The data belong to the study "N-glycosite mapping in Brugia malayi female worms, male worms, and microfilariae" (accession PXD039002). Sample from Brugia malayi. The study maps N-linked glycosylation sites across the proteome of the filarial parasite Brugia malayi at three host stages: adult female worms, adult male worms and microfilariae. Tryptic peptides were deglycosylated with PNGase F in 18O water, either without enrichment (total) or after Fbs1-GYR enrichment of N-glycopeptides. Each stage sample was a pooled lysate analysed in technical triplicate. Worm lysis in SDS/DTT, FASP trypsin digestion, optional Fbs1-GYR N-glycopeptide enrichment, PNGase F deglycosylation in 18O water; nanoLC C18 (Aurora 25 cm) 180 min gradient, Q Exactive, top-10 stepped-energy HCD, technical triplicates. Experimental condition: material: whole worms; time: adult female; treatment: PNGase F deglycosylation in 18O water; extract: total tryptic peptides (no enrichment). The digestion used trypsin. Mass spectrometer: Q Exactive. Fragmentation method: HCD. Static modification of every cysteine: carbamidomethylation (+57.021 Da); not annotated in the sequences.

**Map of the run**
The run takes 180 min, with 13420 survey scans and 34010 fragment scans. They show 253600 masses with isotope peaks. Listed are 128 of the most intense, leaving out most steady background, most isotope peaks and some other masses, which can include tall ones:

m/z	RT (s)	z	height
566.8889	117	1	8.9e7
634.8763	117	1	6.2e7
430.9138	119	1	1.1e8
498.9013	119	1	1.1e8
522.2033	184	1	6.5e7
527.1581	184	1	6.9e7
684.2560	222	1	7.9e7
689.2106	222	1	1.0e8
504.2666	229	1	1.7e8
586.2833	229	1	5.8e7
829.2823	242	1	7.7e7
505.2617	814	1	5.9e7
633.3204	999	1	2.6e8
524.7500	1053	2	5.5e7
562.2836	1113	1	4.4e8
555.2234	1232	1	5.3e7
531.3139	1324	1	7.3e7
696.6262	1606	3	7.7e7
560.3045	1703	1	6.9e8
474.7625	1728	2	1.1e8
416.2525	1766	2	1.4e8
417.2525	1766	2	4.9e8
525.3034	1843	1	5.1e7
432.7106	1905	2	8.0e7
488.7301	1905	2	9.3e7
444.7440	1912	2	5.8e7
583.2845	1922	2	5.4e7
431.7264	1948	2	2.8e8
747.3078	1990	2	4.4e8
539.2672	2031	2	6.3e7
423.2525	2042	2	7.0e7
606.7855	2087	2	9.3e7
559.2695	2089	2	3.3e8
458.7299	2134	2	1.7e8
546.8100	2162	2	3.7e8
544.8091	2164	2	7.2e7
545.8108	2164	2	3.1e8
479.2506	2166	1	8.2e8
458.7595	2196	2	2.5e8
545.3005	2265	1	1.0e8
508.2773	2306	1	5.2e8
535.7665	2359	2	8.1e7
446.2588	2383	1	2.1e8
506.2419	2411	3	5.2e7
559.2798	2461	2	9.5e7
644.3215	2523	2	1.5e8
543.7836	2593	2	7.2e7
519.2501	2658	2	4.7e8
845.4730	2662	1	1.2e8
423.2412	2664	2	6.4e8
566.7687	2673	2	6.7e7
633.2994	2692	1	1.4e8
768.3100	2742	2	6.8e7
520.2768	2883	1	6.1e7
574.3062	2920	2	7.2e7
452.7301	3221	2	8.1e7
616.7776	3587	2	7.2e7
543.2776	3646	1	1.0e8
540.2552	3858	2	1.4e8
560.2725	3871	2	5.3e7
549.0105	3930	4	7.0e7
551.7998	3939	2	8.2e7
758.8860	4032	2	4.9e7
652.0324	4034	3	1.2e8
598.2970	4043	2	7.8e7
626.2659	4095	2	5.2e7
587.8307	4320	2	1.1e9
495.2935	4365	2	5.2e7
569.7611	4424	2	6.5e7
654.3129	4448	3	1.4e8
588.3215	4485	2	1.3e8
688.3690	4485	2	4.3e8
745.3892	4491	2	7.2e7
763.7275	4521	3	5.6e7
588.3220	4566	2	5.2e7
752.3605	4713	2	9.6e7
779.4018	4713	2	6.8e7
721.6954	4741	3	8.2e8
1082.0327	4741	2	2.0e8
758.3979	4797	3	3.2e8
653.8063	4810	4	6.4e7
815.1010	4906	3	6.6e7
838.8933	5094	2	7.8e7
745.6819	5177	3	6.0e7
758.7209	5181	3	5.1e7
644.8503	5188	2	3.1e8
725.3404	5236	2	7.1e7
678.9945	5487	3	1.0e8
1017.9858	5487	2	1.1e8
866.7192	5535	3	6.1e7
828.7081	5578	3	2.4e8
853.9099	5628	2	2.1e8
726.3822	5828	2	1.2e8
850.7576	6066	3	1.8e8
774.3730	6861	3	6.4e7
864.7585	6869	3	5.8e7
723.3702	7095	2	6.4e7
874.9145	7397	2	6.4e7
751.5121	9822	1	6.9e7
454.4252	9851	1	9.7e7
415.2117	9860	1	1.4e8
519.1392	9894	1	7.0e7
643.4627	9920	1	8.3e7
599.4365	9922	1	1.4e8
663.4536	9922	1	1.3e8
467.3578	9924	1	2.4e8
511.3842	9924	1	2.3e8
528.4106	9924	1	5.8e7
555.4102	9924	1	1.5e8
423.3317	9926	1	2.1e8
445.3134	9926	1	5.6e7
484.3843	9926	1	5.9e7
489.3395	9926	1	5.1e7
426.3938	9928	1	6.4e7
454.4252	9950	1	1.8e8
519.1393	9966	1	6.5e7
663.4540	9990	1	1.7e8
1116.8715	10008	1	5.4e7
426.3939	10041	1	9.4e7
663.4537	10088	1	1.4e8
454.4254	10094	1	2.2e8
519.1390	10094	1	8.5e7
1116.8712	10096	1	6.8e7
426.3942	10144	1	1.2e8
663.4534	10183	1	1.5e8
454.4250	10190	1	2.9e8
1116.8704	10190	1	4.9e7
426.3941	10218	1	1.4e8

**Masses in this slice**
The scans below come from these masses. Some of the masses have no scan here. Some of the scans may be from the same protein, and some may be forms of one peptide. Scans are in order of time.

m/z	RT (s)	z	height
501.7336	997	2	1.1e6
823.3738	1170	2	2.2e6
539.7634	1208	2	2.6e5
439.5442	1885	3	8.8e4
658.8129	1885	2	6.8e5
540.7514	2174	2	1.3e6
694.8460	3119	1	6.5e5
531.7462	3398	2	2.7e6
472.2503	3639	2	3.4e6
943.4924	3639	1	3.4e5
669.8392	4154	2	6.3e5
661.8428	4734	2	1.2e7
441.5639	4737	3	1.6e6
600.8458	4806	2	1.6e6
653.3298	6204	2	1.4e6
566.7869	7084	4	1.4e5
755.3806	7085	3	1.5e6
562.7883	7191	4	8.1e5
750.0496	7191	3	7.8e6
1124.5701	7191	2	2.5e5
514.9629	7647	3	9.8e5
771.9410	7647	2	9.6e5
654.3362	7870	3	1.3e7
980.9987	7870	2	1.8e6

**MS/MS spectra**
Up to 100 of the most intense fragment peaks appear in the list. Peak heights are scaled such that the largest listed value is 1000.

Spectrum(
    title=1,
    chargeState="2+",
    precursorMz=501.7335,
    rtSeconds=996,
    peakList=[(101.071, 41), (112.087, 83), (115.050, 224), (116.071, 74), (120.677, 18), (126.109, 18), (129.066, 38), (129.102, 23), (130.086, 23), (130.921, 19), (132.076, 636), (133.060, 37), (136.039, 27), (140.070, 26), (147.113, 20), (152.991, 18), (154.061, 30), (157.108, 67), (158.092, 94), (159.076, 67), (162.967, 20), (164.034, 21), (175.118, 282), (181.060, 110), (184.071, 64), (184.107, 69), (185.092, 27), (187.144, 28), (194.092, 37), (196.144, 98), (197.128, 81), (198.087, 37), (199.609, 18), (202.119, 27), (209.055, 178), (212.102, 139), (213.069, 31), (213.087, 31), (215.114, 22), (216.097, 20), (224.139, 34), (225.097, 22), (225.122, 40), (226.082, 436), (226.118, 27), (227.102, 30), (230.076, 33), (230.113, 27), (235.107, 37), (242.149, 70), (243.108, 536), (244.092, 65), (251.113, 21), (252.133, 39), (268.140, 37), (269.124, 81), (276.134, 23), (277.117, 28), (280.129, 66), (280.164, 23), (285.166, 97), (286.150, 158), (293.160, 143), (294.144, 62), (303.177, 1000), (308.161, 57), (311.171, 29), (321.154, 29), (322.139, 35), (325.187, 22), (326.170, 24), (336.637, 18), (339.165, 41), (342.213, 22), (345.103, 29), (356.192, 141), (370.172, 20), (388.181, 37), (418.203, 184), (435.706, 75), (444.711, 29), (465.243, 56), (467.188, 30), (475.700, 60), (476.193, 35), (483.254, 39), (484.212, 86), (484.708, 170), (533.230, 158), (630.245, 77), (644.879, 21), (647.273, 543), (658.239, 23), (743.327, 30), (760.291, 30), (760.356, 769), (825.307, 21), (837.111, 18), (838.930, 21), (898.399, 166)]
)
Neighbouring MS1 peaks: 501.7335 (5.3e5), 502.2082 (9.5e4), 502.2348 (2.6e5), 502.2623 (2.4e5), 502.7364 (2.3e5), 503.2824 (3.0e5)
Proposed sequence: NQLNDDQR
Confidence: near certain
Competing matches: none close
Source protein: BMA-IFB-1, isoform b (bma-ifb-1, A0A0J9XVJ6)
Peak annotations:
ion	m/z
imm(Q)	101.071
imm(R-NH3)	112.087
y1-H2O	157.108
y1-NH3	158.092
y1	175.118
a2	215.114
int DQ-CO	216.097
b2-H2O	225.097
b2-NH3	226.082
int ND	230.076
int QL	242.149
b2	243.108
int DQ	244.092
y2-H2O	285.166
y2-NH3	286.150
y2	303.177
b3-NH3	339.165
int NDD	345.103
b3	356.192
y3	418.203
y7-H2O^2	435.706
y7^2	444.711
y4	533.230
y5-NH3	630.245
y5	647.273
y6-NH3	743.327
y6	760.356

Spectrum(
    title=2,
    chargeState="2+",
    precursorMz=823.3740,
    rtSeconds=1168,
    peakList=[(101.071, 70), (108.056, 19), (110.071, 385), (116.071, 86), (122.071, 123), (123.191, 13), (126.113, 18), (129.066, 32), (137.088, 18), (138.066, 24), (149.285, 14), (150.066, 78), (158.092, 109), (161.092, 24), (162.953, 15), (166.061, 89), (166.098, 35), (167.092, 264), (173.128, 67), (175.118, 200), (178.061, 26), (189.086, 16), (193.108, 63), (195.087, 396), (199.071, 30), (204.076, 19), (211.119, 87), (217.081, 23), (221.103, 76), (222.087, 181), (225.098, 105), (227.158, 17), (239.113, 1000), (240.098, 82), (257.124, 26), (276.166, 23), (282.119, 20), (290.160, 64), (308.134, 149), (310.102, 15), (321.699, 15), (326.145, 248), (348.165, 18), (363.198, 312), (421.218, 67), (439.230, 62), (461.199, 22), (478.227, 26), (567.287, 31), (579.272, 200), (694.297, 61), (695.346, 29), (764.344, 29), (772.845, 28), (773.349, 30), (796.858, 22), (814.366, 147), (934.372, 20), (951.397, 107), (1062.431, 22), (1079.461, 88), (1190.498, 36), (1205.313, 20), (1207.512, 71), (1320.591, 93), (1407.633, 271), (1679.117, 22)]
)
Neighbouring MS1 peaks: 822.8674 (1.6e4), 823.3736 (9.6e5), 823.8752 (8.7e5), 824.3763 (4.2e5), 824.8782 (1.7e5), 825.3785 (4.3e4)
Proposed sequence: THSLQQQEDTDSTR
Confidence: near certain
Competing matches: none close
Source protein: BMA-IFB-1, isoform b (bma-ifb-1, A0A0J9XVJ6)
Peak annotations:
ion	m/z
imm(Q)	101.071
imm(H)	110.071
y1-NH3	158.092
int ST-CO	161.092
y1	175.118
int ST	189.086
int DT-H2O	199.071
a2	211.119
int DT	217.081
b2-H2O	221.103
int HS	225.098
b2	239.113
int QQ	257.124
y2	276.166
b3-H2O	308.134
b3	326.145
y3	363.198
b4-H2O	421.218
b4	439.230
y4-NH3	461.199
y4	478.227
b5	567.287
y5	579.272
y6	694.297
b6	695.346
y13-NH3^2	764.344
y13^2	772.845
y13^2 iso1	773.349
precursor-H2O^2	814.366
y8-NH3	934.372
y8	951.397
y9-NH3	1062.431
y9	1079.461
y10-NH3	1190.498
y10	1207.512
y11	1320.591
y12	1407.633

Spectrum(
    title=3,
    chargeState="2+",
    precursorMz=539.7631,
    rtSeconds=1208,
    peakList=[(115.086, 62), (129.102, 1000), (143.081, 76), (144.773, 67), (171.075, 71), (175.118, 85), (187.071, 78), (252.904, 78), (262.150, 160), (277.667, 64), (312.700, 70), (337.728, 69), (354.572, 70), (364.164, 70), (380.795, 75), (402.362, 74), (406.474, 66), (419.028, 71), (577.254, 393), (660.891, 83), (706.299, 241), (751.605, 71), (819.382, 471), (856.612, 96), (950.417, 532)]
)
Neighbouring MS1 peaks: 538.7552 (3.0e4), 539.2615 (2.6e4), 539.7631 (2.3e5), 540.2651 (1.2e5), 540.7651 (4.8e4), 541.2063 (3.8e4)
Proposed sequence: KMLEGEESR
Confidence: near certain
Competing matches: none close
Source protein: BMA-IFB-1, isoform b (bma-ifb-1, A0A0J9XVJ6)
Peak annotations:
ion	m/z
y1	175.118
int EG	187.071
y2	262.150
y5	577.254
y6	706.299
y7	819.382
y8	950.417

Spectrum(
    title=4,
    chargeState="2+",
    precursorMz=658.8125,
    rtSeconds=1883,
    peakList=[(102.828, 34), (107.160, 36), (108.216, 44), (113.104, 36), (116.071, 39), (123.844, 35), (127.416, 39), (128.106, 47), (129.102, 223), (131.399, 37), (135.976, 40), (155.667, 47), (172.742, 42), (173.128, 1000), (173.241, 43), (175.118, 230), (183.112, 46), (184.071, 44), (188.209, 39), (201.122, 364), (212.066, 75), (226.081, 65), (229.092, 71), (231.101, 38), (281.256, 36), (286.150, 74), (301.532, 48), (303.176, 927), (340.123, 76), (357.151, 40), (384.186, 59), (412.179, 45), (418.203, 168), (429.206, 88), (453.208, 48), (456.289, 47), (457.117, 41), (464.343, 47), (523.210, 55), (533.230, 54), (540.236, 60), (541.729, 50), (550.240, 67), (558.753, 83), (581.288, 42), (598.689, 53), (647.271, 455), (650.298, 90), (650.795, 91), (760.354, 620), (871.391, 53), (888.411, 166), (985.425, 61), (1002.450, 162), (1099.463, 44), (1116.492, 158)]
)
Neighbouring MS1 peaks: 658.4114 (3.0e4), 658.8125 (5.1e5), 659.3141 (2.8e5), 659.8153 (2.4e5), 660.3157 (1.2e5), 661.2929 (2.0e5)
Compared with scan 1, the neutral mass is about 314.16 Da heavier. The peaks in common include that scan's y1, y2, y3, y4, y5 and y6.
Proposed sequence: SLNNQLNDDQR
Confidence: near certain
Competing matches: none close
Source protein: BMA-IFB-1, isoform b (bma-ifb-1, A0A0J9XVJ6)
Peak annotations:
ion	m/z
a2	173.128
y1	175.118
b2-H2O	183.112
b2	201.122
int NN	229.092
y2-NH3	286.150
y2	303.176
int NNQ	357.151
b4-NH3	412.179
y3	418.203
b4	429.206
y4	533.230
b5-NH3	540.236
y9-NH3^2	550.240
y9^2	558.753
y5	647.271
precursor-NH3^2	650.298
precursor-NH3^2 iso1	650.795
y6	760.354
y7-NH3	871.391
y7	888.411
y8-NH3	985.425
y8	1002.450
y9-NH3	1099.463
y9	1116.492

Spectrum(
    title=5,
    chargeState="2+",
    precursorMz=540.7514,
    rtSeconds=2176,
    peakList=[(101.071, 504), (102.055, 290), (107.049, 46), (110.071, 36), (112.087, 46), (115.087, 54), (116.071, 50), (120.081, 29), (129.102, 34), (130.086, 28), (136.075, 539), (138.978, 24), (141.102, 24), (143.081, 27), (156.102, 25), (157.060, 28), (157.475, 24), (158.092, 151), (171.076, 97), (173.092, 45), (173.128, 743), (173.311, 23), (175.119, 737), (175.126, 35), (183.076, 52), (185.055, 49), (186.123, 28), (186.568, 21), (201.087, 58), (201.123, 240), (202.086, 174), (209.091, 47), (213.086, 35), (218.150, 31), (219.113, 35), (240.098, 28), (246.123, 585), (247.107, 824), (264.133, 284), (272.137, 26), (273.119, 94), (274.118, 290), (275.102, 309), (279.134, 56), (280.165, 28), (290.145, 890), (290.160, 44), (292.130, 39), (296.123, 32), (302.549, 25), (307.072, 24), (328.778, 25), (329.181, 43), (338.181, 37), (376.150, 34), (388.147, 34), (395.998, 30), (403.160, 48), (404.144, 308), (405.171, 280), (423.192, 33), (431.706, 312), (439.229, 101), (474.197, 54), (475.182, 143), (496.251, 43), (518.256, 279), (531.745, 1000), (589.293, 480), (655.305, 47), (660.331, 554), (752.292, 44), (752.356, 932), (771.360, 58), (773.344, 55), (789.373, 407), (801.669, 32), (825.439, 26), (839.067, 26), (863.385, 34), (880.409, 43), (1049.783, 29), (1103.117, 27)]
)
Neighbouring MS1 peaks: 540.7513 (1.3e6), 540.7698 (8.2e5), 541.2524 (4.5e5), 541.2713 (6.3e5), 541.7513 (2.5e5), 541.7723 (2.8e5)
Proposed sequence: QYEAALN[Deamidated]DR
Confidence: near certain
Competing matches: none close
Source protein: BMA-IFB-1, isoform b (bma-ifb-1, A0A0J9XVJ6)
Peak annotations:
ion	m/z
a1	101.071
imm(E)	102.055
imm(R-NH3)	112.087
int AA-CO	115.087
imm(Y)	136.075
int AA	143.081
y1-NH3	158.092
int EA-CO	173.092
y1	175.119
int EA-H2O	183.076
int EA	201.087
a2	264.133
y2-H2O	272.137
y2-NH3	273.119
b2-H2O	274.118
b2-NH3	275.102
y2	290.145
b2	292.130
y3-NH3	388.147
b3-H2O	403.160
b3-NH3	404.144
y3	405.171
b4-H2O	474.197
b4-NH3	475.182
y4	518.256
precursor-H2O^2	531.745
y5	589.293
y6	660.331
y7-H2O	771.360
b7-H2O	773.344
y7	789.373

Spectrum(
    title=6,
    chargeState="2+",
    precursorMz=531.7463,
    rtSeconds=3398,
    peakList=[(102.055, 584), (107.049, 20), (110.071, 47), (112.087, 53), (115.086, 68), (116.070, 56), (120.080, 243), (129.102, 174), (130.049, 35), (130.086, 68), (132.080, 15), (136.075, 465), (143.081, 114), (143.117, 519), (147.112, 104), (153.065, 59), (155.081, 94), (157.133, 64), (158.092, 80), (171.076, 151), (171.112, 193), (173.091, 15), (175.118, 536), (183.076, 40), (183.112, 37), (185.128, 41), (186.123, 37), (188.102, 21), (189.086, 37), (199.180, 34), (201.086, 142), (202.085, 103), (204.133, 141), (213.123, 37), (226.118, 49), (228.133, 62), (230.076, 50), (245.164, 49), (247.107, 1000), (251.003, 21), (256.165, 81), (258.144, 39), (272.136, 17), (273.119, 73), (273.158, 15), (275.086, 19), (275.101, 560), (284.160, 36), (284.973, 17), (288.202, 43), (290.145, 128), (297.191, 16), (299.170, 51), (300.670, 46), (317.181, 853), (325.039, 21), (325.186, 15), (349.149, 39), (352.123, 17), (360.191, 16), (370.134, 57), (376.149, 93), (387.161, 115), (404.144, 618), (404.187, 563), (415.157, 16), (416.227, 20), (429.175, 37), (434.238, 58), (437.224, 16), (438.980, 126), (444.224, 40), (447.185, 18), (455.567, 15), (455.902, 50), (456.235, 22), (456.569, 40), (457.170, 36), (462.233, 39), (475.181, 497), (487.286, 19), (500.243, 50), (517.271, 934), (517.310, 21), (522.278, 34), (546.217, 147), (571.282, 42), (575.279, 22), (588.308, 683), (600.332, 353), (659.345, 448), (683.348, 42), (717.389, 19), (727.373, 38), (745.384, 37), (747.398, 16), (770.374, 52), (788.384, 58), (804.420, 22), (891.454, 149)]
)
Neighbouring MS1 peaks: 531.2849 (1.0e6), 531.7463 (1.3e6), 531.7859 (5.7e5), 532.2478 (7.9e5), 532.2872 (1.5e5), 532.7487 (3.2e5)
Proposed sequence: [Gln->pyro-Glu]-QYEAALNDR
Confidence: near certain
Competing matches: none close
Source protein: BMA-IFB-1, isoform b (bma-ifb-1, A0A0J9XVJ6)
Peak annotations:
ion	m/z
imm(E)	102.055
imm(R-NH3)	112.087
int AA-CO	115.086
imm(Y)	136.075
int AA	143.081
int AL-CO	157.133
y1-NH3	158.092
int EA-CO	173.091
y1	175.118
int EA-H2O	183.076
int AL	185.128
int EA	201.086
int LN	228.133
int ND	230.076
a2	247.107
int AAL	256.165
y2-H2O	272.136
y2-NH3	273.119
b2	275.101
y2	290.145
int ALN	299.170
a3	376.149
y3-NH3	387.161
b3	404.144
y3	404.187
a4	447.185
b4-H2O	457.170
b4	475.181
y4-NH3	500.243
y4	517.271
b5	546.217
y5-NH3	571.282
y5	588.308
y6	659.345
y7-H2O	770.374
y7	788.384

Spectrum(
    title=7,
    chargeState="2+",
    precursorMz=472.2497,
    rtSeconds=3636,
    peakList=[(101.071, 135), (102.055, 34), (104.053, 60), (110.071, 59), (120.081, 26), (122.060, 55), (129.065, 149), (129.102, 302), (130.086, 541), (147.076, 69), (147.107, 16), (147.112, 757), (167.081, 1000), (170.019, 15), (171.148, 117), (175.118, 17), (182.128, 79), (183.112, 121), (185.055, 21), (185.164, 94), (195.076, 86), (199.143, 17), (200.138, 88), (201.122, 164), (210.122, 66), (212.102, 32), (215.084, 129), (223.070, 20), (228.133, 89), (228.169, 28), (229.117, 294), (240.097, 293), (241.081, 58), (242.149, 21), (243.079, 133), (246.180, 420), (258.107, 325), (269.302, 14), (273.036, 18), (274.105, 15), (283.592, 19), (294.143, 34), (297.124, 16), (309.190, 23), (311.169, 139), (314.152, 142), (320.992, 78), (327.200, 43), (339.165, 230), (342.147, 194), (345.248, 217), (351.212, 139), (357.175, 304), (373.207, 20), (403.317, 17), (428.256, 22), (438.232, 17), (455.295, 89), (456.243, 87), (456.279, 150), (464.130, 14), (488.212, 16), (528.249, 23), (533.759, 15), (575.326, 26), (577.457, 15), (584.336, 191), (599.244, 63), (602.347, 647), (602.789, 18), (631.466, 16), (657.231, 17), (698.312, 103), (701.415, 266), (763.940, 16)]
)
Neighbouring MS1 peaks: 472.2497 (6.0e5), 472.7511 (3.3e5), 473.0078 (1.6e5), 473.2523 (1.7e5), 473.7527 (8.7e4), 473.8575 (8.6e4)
Proposed sequence: [Gln->pyro-Glu]-QMVEQVVK
Confidence: near certain
Competing matches: none close
Source protein: BMA-IFB-1, isoform b (bma-ifb-1, A0A0J9XVJ6)
Peak annotations:
ion	m/z
imm(Q)	101.071
imm(E)	102.055
imm(M)	104.053
y1-H2O	129.102
y1-NH3	130.086
y1	147.112
int VV-CO	171.148
int VV	199.143
int QV-CO	200.138
int VE-CO	201.122
a2	215.084
int QV	228.133
y2-H2O	228.169
int VE	229.117
int EQ-H2O	240.097
b2	243.079
y2	246.180
int EQ	258.107
a3	314.152
int QVV	327.200
int VEQ-H2O	339.165
b3	342.147
y3	345.248
y6^2	351.212
int VEQ	357.175
y4-H2O	455.295
int VEQV	456.243
y4-NH3	456.279
int MVEQ	488.212
y5-H2O	584.336
b5	599.244
y5	602.347
b6	698.312
y6	701.415

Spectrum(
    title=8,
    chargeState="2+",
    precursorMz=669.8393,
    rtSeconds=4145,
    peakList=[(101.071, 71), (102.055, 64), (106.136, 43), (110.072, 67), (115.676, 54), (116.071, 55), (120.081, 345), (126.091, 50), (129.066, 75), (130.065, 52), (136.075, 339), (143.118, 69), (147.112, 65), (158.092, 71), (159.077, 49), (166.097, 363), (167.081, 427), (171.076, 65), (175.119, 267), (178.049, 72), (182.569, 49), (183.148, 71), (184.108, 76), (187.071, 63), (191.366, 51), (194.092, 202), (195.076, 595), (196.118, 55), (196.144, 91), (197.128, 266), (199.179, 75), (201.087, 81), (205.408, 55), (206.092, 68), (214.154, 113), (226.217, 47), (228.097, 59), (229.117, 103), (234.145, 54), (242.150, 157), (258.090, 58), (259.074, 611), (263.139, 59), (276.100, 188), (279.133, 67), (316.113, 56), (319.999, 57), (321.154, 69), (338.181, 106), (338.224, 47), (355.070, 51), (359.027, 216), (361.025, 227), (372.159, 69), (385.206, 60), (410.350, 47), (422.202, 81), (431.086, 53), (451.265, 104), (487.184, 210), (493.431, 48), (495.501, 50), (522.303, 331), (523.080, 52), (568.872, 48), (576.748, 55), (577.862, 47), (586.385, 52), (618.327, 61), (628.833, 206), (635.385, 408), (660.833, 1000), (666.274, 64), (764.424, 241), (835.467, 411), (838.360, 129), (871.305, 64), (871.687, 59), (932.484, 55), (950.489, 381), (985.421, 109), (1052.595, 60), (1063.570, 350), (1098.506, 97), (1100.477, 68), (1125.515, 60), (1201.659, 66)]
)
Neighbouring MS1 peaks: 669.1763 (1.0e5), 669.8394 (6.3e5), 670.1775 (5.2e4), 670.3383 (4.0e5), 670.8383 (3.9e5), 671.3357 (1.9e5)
Proposed sequence: QM[Oxidation]LDAEIAIYR
Confidence: near certain
Competing matches: none close
Source protein: BMA-IFB-1, isoform b (bma-ifb-1, A0A0J9XVJ6)
Peak annotations:
ion	m/z
a1	101.071
imm(E)	102.055
imm(Y)	136.075
y1-NH3	158.092
int DA-CO	159.077
y1	175.119
int DA	187.071
int AE	201.087
int LD	229.117
b2-H2O	258.090
b2-NH3	259.074
b2	276.100
int DAE	316.113
y2-NH3	321.154
y2	338.181
b3-NH3	372.159
int AEIA	385.206
y3	451.265
b4-NH3	487.184
y4	522.303
y5	635.385
precursor-H2O^2	660.833
y6	764.424
y7	835.467
y8-H2O	932.484
y8	950.489
y9	1063.570
Likely interfering peptide: QLLFTAGDEMSK (2+), giving y1 147.112, y2 234.145, b2 242.150, y6 666.274, y8 838.360, y9 985.421, y10 1098.506

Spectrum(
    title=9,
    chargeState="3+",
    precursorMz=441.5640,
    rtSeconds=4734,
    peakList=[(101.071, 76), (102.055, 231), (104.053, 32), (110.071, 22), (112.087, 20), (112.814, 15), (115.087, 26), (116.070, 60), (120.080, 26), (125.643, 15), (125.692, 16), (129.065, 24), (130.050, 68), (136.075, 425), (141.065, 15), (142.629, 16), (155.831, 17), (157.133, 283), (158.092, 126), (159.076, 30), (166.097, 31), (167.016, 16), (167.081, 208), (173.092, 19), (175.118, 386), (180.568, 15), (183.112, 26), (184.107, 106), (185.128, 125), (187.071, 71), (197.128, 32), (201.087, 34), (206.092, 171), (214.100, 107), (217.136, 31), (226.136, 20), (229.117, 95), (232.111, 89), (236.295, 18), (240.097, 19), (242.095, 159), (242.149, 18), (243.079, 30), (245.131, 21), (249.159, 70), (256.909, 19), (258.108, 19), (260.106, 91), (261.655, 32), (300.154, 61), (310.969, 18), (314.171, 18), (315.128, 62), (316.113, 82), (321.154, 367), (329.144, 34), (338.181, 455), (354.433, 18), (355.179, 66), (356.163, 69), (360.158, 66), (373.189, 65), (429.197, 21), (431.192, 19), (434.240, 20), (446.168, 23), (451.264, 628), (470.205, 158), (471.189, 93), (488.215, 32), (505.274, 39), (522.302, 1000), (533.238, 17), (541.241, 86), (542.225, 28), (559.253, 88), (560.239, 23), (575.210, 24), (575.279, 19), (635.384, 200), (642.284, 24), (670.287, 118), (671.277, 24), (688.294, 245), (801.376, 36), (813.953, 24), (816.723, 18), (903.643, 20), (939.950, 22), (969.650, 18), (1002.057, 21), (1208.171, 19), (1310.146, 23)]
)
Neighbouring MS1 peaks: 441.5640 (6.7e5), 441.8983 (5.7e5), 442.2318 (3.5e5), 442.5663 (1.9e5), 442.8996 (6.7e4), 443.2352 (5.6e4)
Relative to scan 8, the neutral mass is about 15.99 Da lighter. Recurring here: that scan's y1, y2, y3, y4 and y5. Shifted by that mass: scan 8's b2 to 260.106.
Proposed sequence: QMLDAEIAIYR
Confidence: near certain
Competing matches: none close
Source protein: BMA-IFB-1, isoform b (bma-ifb-1, A0A0J9XVJ6)
Peak annotations:
ion	m/z
a1	101.071
imm(E)	102.055
imm(M)	104.053
imm(R-NH3)	112.087
imm(Y)	136.075
int IA-CO	157.133
y1-NH3	158.092
int DA-CO	159.076
int AE-CO	173.092
y1	175.118
int IA	185.128
int DA	187.071
int AE	201.087
int ML-CO	217.136
y3^2	226.136
int LD	229.117
a2	232.111
b2-H2O	242.095
b2-NH3	243.079
int ML	245.131
b2	260.106
y4^2	261.655
int LDA	300.154
int AEI	314.171
int DAE	316.113
y2-NH3	321.154
y2	338.181
b3-H2O	355.179
b3-NH3	356.163
int MLD	360.158
b3	373.189
int LDAE	429.197
int MLDA	431.192
y3-NH3	434.240
y3	451.264
b4-H2O	470.205
b4-NH3	471.189
b4	488.215
y4-NH3	505.274
y4	522.302
b5-H2O	541.241
b5-NH3	542.225
b5	559.253
y5	635.384
b6-H2O	670.287
b6	688.294
b7	801.376

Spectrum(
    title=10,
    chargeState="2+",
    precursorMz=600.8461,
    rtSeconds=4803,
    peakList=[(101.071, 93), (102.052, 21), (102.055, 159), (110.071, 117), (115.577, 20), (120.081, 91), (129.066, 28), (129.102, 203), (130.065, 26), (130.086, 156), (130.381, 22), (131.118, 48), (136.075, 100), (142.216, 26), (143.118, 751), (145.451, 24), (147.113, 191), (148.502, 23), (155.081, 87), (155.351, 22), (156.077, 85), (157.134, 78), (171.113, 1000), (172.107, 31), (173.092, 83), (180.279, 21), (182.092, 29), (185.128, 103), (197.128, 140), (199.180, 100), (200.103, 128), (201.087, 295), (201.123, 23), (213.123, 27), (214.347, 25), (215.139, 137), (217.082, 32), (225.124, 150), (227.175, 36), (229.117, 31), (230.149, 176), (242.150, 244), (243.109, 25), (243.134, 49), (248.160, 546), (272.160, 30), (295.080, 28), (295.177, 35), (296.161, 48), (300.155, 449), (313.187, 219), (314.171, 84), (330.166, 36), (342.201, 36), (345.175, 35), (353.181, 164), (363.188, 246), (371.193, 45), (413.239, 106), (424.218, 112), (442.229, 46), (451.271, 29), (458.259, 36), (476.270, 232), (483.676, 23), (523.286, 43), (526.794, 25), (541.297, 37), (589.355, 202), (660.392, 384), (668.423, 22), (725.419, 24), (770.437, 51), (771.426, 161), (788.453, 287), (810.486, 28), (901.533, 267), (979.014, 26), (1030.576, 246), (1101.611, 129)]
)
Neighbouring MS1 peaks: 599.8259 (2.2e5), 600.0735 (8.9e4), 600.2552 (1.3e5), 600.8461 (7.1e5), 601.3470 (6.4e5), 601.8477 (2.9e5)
Proposed sequence: VAELQALLDTK
Confidence: near certain
Competing matches: none close
Source protein: BMA-IFB-1, isoform b (bma-ifb-1, A0A0J9XVJ6)
Peak annotations:
ion	m/z
imm(Q)	101.071
imm(E)	102.055
y1-H2O	129.102
y1-NH3	130.086
a2	143.118
y1	147.113
int AL-CO	157.134
b2	171.113
int QA-CO	172.107
int AE-CO	173.092
int AL	185.128
int LL-CO	199.180
int QA	200.103
int AE	201.087
int LD-CO	201.123
int EL-CO	215.139
int DT	217.082
int EL-H2O	225.124
int LL	227.175
int LD	229.117
y2-H2O	230.149
int LQ	242.150
int EL	243.134
y2	248.160
a3	272.160
int AEL-H2O	296.161
b3	300.155
int LQA	313.187
int AEL	314.171
int LDT	330.166
int LLD	342.201
y3-H2O	345.175
int ELQ-H2O	353.181
y3	363.188
int ELQ	371.193
b4	413.239
int AELQ	442.229
y8^2	451.271
y4-H2O	458.259
y4	476.270
b5-H2O	523.286
b5	541.297
y5	589.355
y6	660.392
b7	725.419
y7-H2O	770.437
y7-NH3	771.426
y7	788.453
y8	901.533
y9	1030.576
y10	1101.611

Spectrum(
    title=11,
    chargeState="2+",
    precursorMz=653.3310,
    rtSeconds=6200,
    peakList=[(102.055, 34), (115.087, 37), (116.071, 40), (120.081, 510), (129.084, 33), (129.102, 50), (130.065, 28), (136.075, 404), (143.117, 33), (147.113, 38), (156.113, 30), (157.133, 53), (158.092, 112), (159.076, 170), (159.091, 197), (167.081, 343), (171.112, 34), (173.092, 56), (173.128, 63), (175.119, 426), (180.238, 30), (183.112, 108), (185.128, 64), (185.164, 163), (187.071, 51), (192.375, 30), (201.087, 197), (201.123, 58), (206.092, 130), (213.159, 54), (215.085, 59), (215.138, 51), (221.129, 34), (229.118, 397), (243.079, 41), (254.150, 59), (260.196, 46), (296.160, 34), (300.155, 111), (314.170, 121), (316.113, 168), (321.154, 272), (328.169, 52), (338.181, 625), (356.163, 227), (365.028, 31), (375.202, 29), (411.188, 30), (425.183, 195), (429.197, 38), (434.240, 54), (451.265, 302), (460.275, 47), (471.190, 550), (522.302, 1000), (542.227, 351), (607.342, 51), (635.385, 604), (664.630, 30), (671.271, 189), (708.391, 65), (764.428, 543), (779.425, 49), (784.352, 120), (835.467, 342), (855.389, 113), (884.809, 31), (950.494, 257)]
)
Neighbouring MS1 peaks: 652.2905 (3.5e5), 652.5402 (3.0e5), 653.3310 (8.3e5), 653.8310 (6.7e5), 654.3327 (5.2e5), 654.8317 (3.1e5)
Relative to scan 9, this peptide measures about 17.02 Da lighter. The peaks in common include that scan's y1, y2, y3, y4 and y5. Shifted by that mass: scan 9's b2 to 243.079, b3 to 356.163, b4 to 471.190, b5 to 542.227, b6 to 671.271.
Proposed sequence: [Gln->pyro-Glu]-QMLDAEIAIYR
Confidence: near certain
Competing matches: none close
Source protein: BMA-IFB-1, isoform b (bma-ifb-1, A0A0J9XVJ6)
Peak annotations:
ion	m/z
imm(E)	102.055
imm(Y)	136.075
int IA-CO	157.133
y1-NH3	158.092
int DA-CO	159.076
int AE-CO	173.092
y1	175.119
int IA	185.128
int DA	187.071
int AE	201.087
int LD-CO	201.123
a2	215.085
int LD	229.118
b2	243.079
int AEI-H2O	296.160
int LDA	300.155
int AEI	314.170
int DAE	316.113
y2-NH3	321.154
a3	328.169
y2	338.181
b3	356.163
int LDAE	429.197
y3-NH3	434.240
y3	451.265
b4	471.190
y4	522.302
b5	542.227
y5	635.385
b6	671.271
y6	764.428
b7	784.352
y7	835.467
b8	855.389
y8	950.494

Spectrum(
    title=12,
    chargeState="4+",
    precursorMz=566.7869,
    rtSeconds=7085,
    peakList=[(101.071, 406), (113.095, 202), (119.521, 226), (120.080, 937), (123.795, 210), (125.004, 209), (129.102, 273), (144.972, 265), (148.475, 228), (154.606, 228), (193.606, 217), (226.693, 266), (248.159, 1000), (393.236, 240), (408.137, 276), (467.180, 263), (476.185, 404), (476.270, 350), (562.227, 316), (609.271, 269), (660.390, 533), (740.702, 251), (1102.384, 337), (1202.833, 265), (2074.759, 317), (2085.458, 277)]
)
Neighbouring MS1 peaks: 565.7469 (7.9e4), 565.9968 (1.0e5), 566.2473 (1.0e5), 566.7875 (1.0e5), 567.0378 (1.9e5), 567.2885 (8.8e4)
Compared with scan 10, the neutral mass is about 1063.44 Da heavier. Shared peaks include that scan's y2, y4 and y6.
Proposed sequence: M[Oxidation]REECQTLVAELQALLDTK
Confidence: very likely
Competing matches: none close
Source protein: BMA-IFB-1, isoform b (bma-ifb-1, A0A0J9XVJ6)
Peak annotations:
ion	m/z
imm(Q)	101.071
y1-H2O	129.102
y2	248.159
b7-H2O^2	467.180
b7^2	476.185
y4	476.270
b4	562.227
b10-NH3^2	609.271
y6	660.390

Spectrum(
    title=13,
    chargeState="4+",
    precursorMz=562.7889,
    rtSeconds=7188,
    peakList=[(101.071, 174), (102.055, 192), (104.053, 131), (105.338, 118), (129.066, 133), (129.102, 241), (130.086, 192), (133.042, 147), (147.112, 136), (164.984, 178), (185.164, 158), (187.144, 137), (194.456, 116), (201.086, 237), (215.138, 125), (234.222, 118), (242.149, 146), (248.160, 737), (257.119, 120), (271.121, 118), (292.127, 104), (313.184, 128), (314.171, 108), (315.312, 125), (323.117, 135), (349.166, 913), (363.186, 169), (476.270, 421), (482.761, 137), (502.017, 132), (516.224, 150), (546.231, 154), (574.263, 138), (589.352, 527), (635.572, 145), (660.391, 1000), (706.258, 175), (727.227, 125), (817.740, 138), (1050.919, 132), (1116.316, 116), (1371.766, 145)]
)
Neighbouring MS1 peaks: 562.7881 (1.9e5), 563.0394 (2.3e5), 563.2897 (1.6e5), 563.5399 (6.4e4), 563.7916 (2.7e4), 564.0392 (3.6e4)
Relative to scan 12, the neutral mass is about 15.99 Da lighter. The peaks in common include scan 12's y2, y4 and y6. Moved by the same mass: scan 12's b4 to 546.231.
Proposed sequence: MREECQTLVAELQALLDTK
Confidence: near certain
Competing matches: none close
Source protein: BMA-IFB-1, isoform b (bma-ifb-1, A0A0J9XVJ6)
Peak annotations:
ion	m/z
imm(Q)	101.071
imm(E)	102.055
imm(M)	104.053
y1-H2O	129.102
y1-NH3	130.086
imm(C(cam))	133.042
y1	147.112
int TL-CO	187.144
int AE	201.086
int TL	215.138
int LQ	242.149
y2	248.160
b2-NH3	271.121
int LQA	313.184
int AEL	314.171
y3	363.186
y4	476.270
b4	546.231
b9^2	574.263
y5	589.352
y6	660.391
b5	706.258

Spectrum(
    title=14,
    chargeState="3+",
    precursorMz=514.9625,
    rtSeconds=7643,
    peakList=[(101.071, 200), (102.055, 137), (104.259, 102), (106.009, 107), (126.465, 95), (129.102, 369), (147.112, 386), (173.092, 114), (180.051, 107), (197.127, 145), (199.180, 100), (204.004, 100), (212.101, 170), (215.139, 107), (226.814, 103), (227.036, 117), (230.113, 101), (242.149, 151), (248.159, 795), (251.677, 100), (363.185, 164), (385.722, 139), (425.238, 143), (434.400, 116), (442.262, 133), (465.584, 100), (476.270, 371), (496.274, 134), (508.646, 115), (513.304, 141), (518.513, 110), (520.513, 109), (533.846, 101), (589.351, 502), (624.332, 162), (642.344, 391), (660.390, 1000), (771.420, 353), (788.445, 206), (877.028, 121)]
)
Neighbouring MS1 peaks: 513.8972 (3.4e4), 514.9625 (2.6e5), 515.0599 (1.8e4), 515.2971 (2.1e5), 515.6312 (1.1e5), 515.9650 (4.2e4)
Relative to scan 10, this peptide measures about 342.19 Da heavier. Recurring here: that scan's y1, y2, y3, y4, y5, y6 and y7. Shifted by that mass: that scan's b2 to 513.304 (b5 here), b3 to 642.344 (b6 here).
Proposed sequence: QTLVAELQALLDTK
Confidence: near certain
Competing matches: none close
Source protein: BMA-IFB-1, isoform b (bma-ifb-1, A0A0J9XVJ6)
Peak annotations:
ion	m/z
a1	101.071
imm(E)	102.055
y1-H2O	129.102
y1	147.112
y3-H2O^2	173.092
int TL-H2O	197.127
b2-H2O	212.101
int TL	215.139
b2	230.113
int LQ	242.149
y2	248.159
y3	363.185
y7-H2O^2	385.722
b4-NH3	425.238
b4	442.262
y4	476.270
b5-NH3	496.274
b5	513.304
y5	589.351
b6-H2O	624.332
b6	642.344
y6	660.390
y7-NH3	771.420
y7	788.445

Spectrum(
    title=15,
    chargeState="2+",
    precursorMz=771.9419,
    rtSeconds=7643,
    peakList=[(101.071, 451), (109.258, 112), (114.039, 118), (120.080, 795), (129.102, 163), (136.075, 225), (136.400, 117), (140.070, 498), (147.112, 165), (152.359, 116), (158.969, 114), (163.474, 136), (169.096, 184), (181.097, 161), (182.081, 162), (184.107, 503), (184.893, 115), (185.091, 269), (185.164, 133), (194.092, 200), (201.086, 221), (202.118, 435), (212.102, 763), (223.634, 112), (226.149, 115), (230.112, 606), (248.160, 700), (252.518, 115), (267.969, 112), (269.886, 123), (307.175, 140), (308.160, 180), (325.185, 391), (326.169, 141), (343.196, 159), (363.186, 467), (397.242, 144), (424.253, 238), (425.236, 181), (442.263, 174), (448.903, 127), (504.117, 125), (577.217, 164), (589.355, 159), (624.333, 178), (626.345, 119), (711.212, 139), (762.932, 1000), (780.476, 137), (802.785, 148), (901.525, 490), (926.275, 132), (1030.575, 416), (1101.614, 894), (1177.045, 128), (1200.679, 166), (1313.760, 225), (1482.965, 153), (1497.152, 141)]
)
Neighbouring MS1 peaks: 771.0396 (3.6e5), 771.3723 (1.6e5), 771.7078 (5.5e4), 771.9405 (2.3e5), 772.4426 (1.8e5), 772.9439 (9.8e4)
The same neutral mass as scan 14, at another charge and at about the same time. Recurring here: scan 14's b2, b4, y1, y2, y3 and y5.
Proposed sequence: QTLVAELQALLDTK
Confidence: near certain
Competing matches: none close
Source protein: BMA-IFB-1, isoform b (bma-ifb-1, A0A0J9XVJ6)
Peak annotations:
ion	m/z
a1	101.071
y1-H2O	129.102
y1	147.112
int AE	201.086
a2	202.118
b2-H2O	212.102
b2	230.112
y2	248.160
b3-H2O	325.185
b3-NH3	326.169
b3	343.196
y3	363.186
b4-H2O	424.253
b4-NH3	425.236
b4	442.263
y5	589.355
b6-H2O	624.333
precursor-H2O^2	762.932
y8	901.525
y9	1030.575
y10	1101.614
y11	1200.679
y12	1313.760

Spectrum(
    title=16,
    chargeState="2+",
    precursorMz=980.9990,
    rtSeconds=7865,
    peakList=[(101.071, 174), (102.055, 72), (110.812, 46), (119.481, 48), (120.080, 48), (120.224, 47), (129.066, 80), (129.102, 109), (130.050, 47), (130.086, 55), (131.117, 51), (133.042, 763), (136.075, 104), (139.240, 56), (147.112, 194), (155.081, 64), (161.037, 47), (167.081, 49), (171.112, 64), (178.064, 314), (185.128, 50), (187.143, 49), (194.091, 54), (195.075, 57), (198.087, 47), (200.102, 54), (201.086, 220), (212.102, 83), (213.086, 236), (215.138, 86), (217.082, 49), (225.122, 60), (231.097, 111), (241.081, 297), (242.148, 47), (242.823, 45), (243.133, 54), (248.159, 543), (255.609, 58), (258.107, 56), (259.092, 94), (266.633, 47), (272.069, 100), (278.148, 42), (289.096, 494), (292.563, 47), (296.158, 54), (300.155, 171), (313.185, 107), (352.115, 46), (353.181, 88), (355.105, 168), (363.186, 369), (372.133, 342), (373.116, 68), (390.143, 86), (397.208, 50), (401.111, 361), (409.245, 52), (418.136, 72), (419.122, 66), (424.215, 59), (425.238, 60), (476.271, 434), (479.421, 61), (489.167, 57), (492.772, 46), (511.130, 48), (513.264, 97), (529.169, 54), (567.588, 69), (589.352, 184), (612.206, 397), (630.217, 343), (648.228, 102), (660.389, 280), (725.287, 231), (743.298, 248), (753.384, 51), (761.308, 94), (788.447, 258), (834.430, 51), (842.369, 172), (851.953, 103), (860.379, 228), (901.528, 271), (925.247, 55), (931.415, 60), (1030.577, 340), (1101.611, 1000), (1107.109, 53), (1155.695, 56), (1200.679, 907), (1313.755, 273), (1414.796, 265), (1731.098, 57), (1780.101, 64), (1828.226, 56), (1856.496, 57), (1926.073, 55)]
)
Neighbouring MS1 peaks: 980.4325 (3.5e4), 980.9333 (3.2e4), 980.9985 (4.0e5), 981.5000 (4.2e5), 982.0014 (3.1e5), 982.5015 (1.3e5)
Against scan 13, the neutral mass is about 287.14 Da lighter. The peaks in common include scan 13's y1, y2, y3, y4, y5 and y6. Moved by the same mass: that scan's b4 to 259.092 (b2 here), b5 to 419.122 (b3 here).
Proposed sequence: EECQTLVAELQALLDTK
Confidence: near certain
Competing matches: none close
Source protein: BMA-IFB-1, isoform b (bma-ifb-1, A0A0J9XVJ6)
Peak annotations:
ion	m/z
imm(Q)	101.071
a1	102.055
y1-H2O	129.102
y1-NH3	130.086
imm(C(cam))	133.042
y1	147.112
int VA	171.112
int AL	185.128
int TL-CO	187.143
int QA	200.102
int AE	201.086
int TL	215.138
int DT	217.082
int EL-H2O	225.122
a2	231.097
b2-H2O	241.081
int LQ	242.148
int EL	243.133
y2	248.159
b2	259.092
int CQ	289.096
int VAE	300.155
int LQA	313.185
y3	363.186
int CQT-H2O	372.133
int CQT	390.143
b3-H2O	401.111
int ECQ	418.136
b3	419.122
y4	476.271
b4-H2O	529.169
y5	589.352
b5-H2O	630.217
b5	648.228
y6	660.389
b6-H2O	743.298
b6	761.308
y7	788.447
b7-H2O	842.369
y15^2	851.953
b7	860.379
y8	901.528
b8	931.415
y9	1030.577
y10	1101.611
y11	1200.679
y12	1313.755

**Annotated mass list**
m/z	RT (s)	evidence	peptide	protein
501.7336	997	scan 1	NQLNDDQR	bma-ifb-1
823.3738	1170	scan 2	THSLQQQEDTDSTR	bma-ifb-1
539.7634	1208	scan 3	KMLEGEESR	bma-ifb-1
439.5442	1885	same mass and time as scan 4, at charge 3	SLNNQLNDDQR	bma-ifb-1
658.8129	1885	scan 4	SLNNQLNDDQR	bma-ifb-1
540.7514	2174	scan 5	QYEAALN[Deamidated]DR	bma-ifb-1
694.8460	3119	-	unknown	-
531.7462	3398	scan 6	[Gln->pyro-Glu]-QYEAALNDR	bma-ifb-1
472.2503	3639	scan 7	[Gln->pyro-Glu]-QMVEQVVK	bma-ifb-1
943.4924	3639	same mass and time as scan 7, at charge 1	[Gln->pyro-Glu]-QMVEQVVK	bma-ifb-1
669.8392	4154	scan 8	QM[Oxidation]LDAEIAIYR	bma-ifb-1
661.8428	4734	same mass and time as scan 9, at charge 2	QMLDAEIAIYR	bma-ifb-1
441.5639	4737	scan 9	QMLDAEIAIYR	bma-ifb-1
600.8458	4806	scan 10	VAELQALLDTK	bma-ifb-1
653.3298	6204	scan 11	[Gln->pyro-Glu]-QMLDAEIAIYR	bma-ifb-1
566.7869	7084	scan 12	M[Oxidation]REECQTLVAELQALLDTK	bma-ifb-1
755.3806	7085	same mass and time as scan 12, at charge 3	M[Oxidation]REECQTLVAELQALLDTK	bma-ifb-1
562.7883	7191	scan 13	MREECQTLVAELQALLDTK	bma-ifb-1
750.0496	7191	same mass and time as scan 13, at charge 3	MREECQTLVAELQALLDTK	bma-ifb-1
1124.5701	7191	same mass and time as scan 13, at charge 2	MREECQTLVAELQALLDTK	bma-ifb-1
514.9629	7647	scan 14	QTLVAELQALLDTK	bma-ifb-1
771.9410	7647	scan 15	QTLVAELQALLDTK	bma-ifb-1
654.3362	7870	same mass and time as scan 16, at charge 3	EECQTLVAELQALLDTK	bma-ifb-1
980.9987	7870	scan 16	EECQTLVAELQALLDTK	bma-ifb-1

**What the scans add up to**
- Scans 1, 2, 3, 4, 5, 6, 7, 8, 9, 10, 11, 12, 13, 14, 15 and 16: 11 peptides of BMA-IFB-1, isoform b (bma-ifb-1, A0A0J9XVJ6). These scans cover residues 370-389, 396-434 and 439-460 of its 591 residues.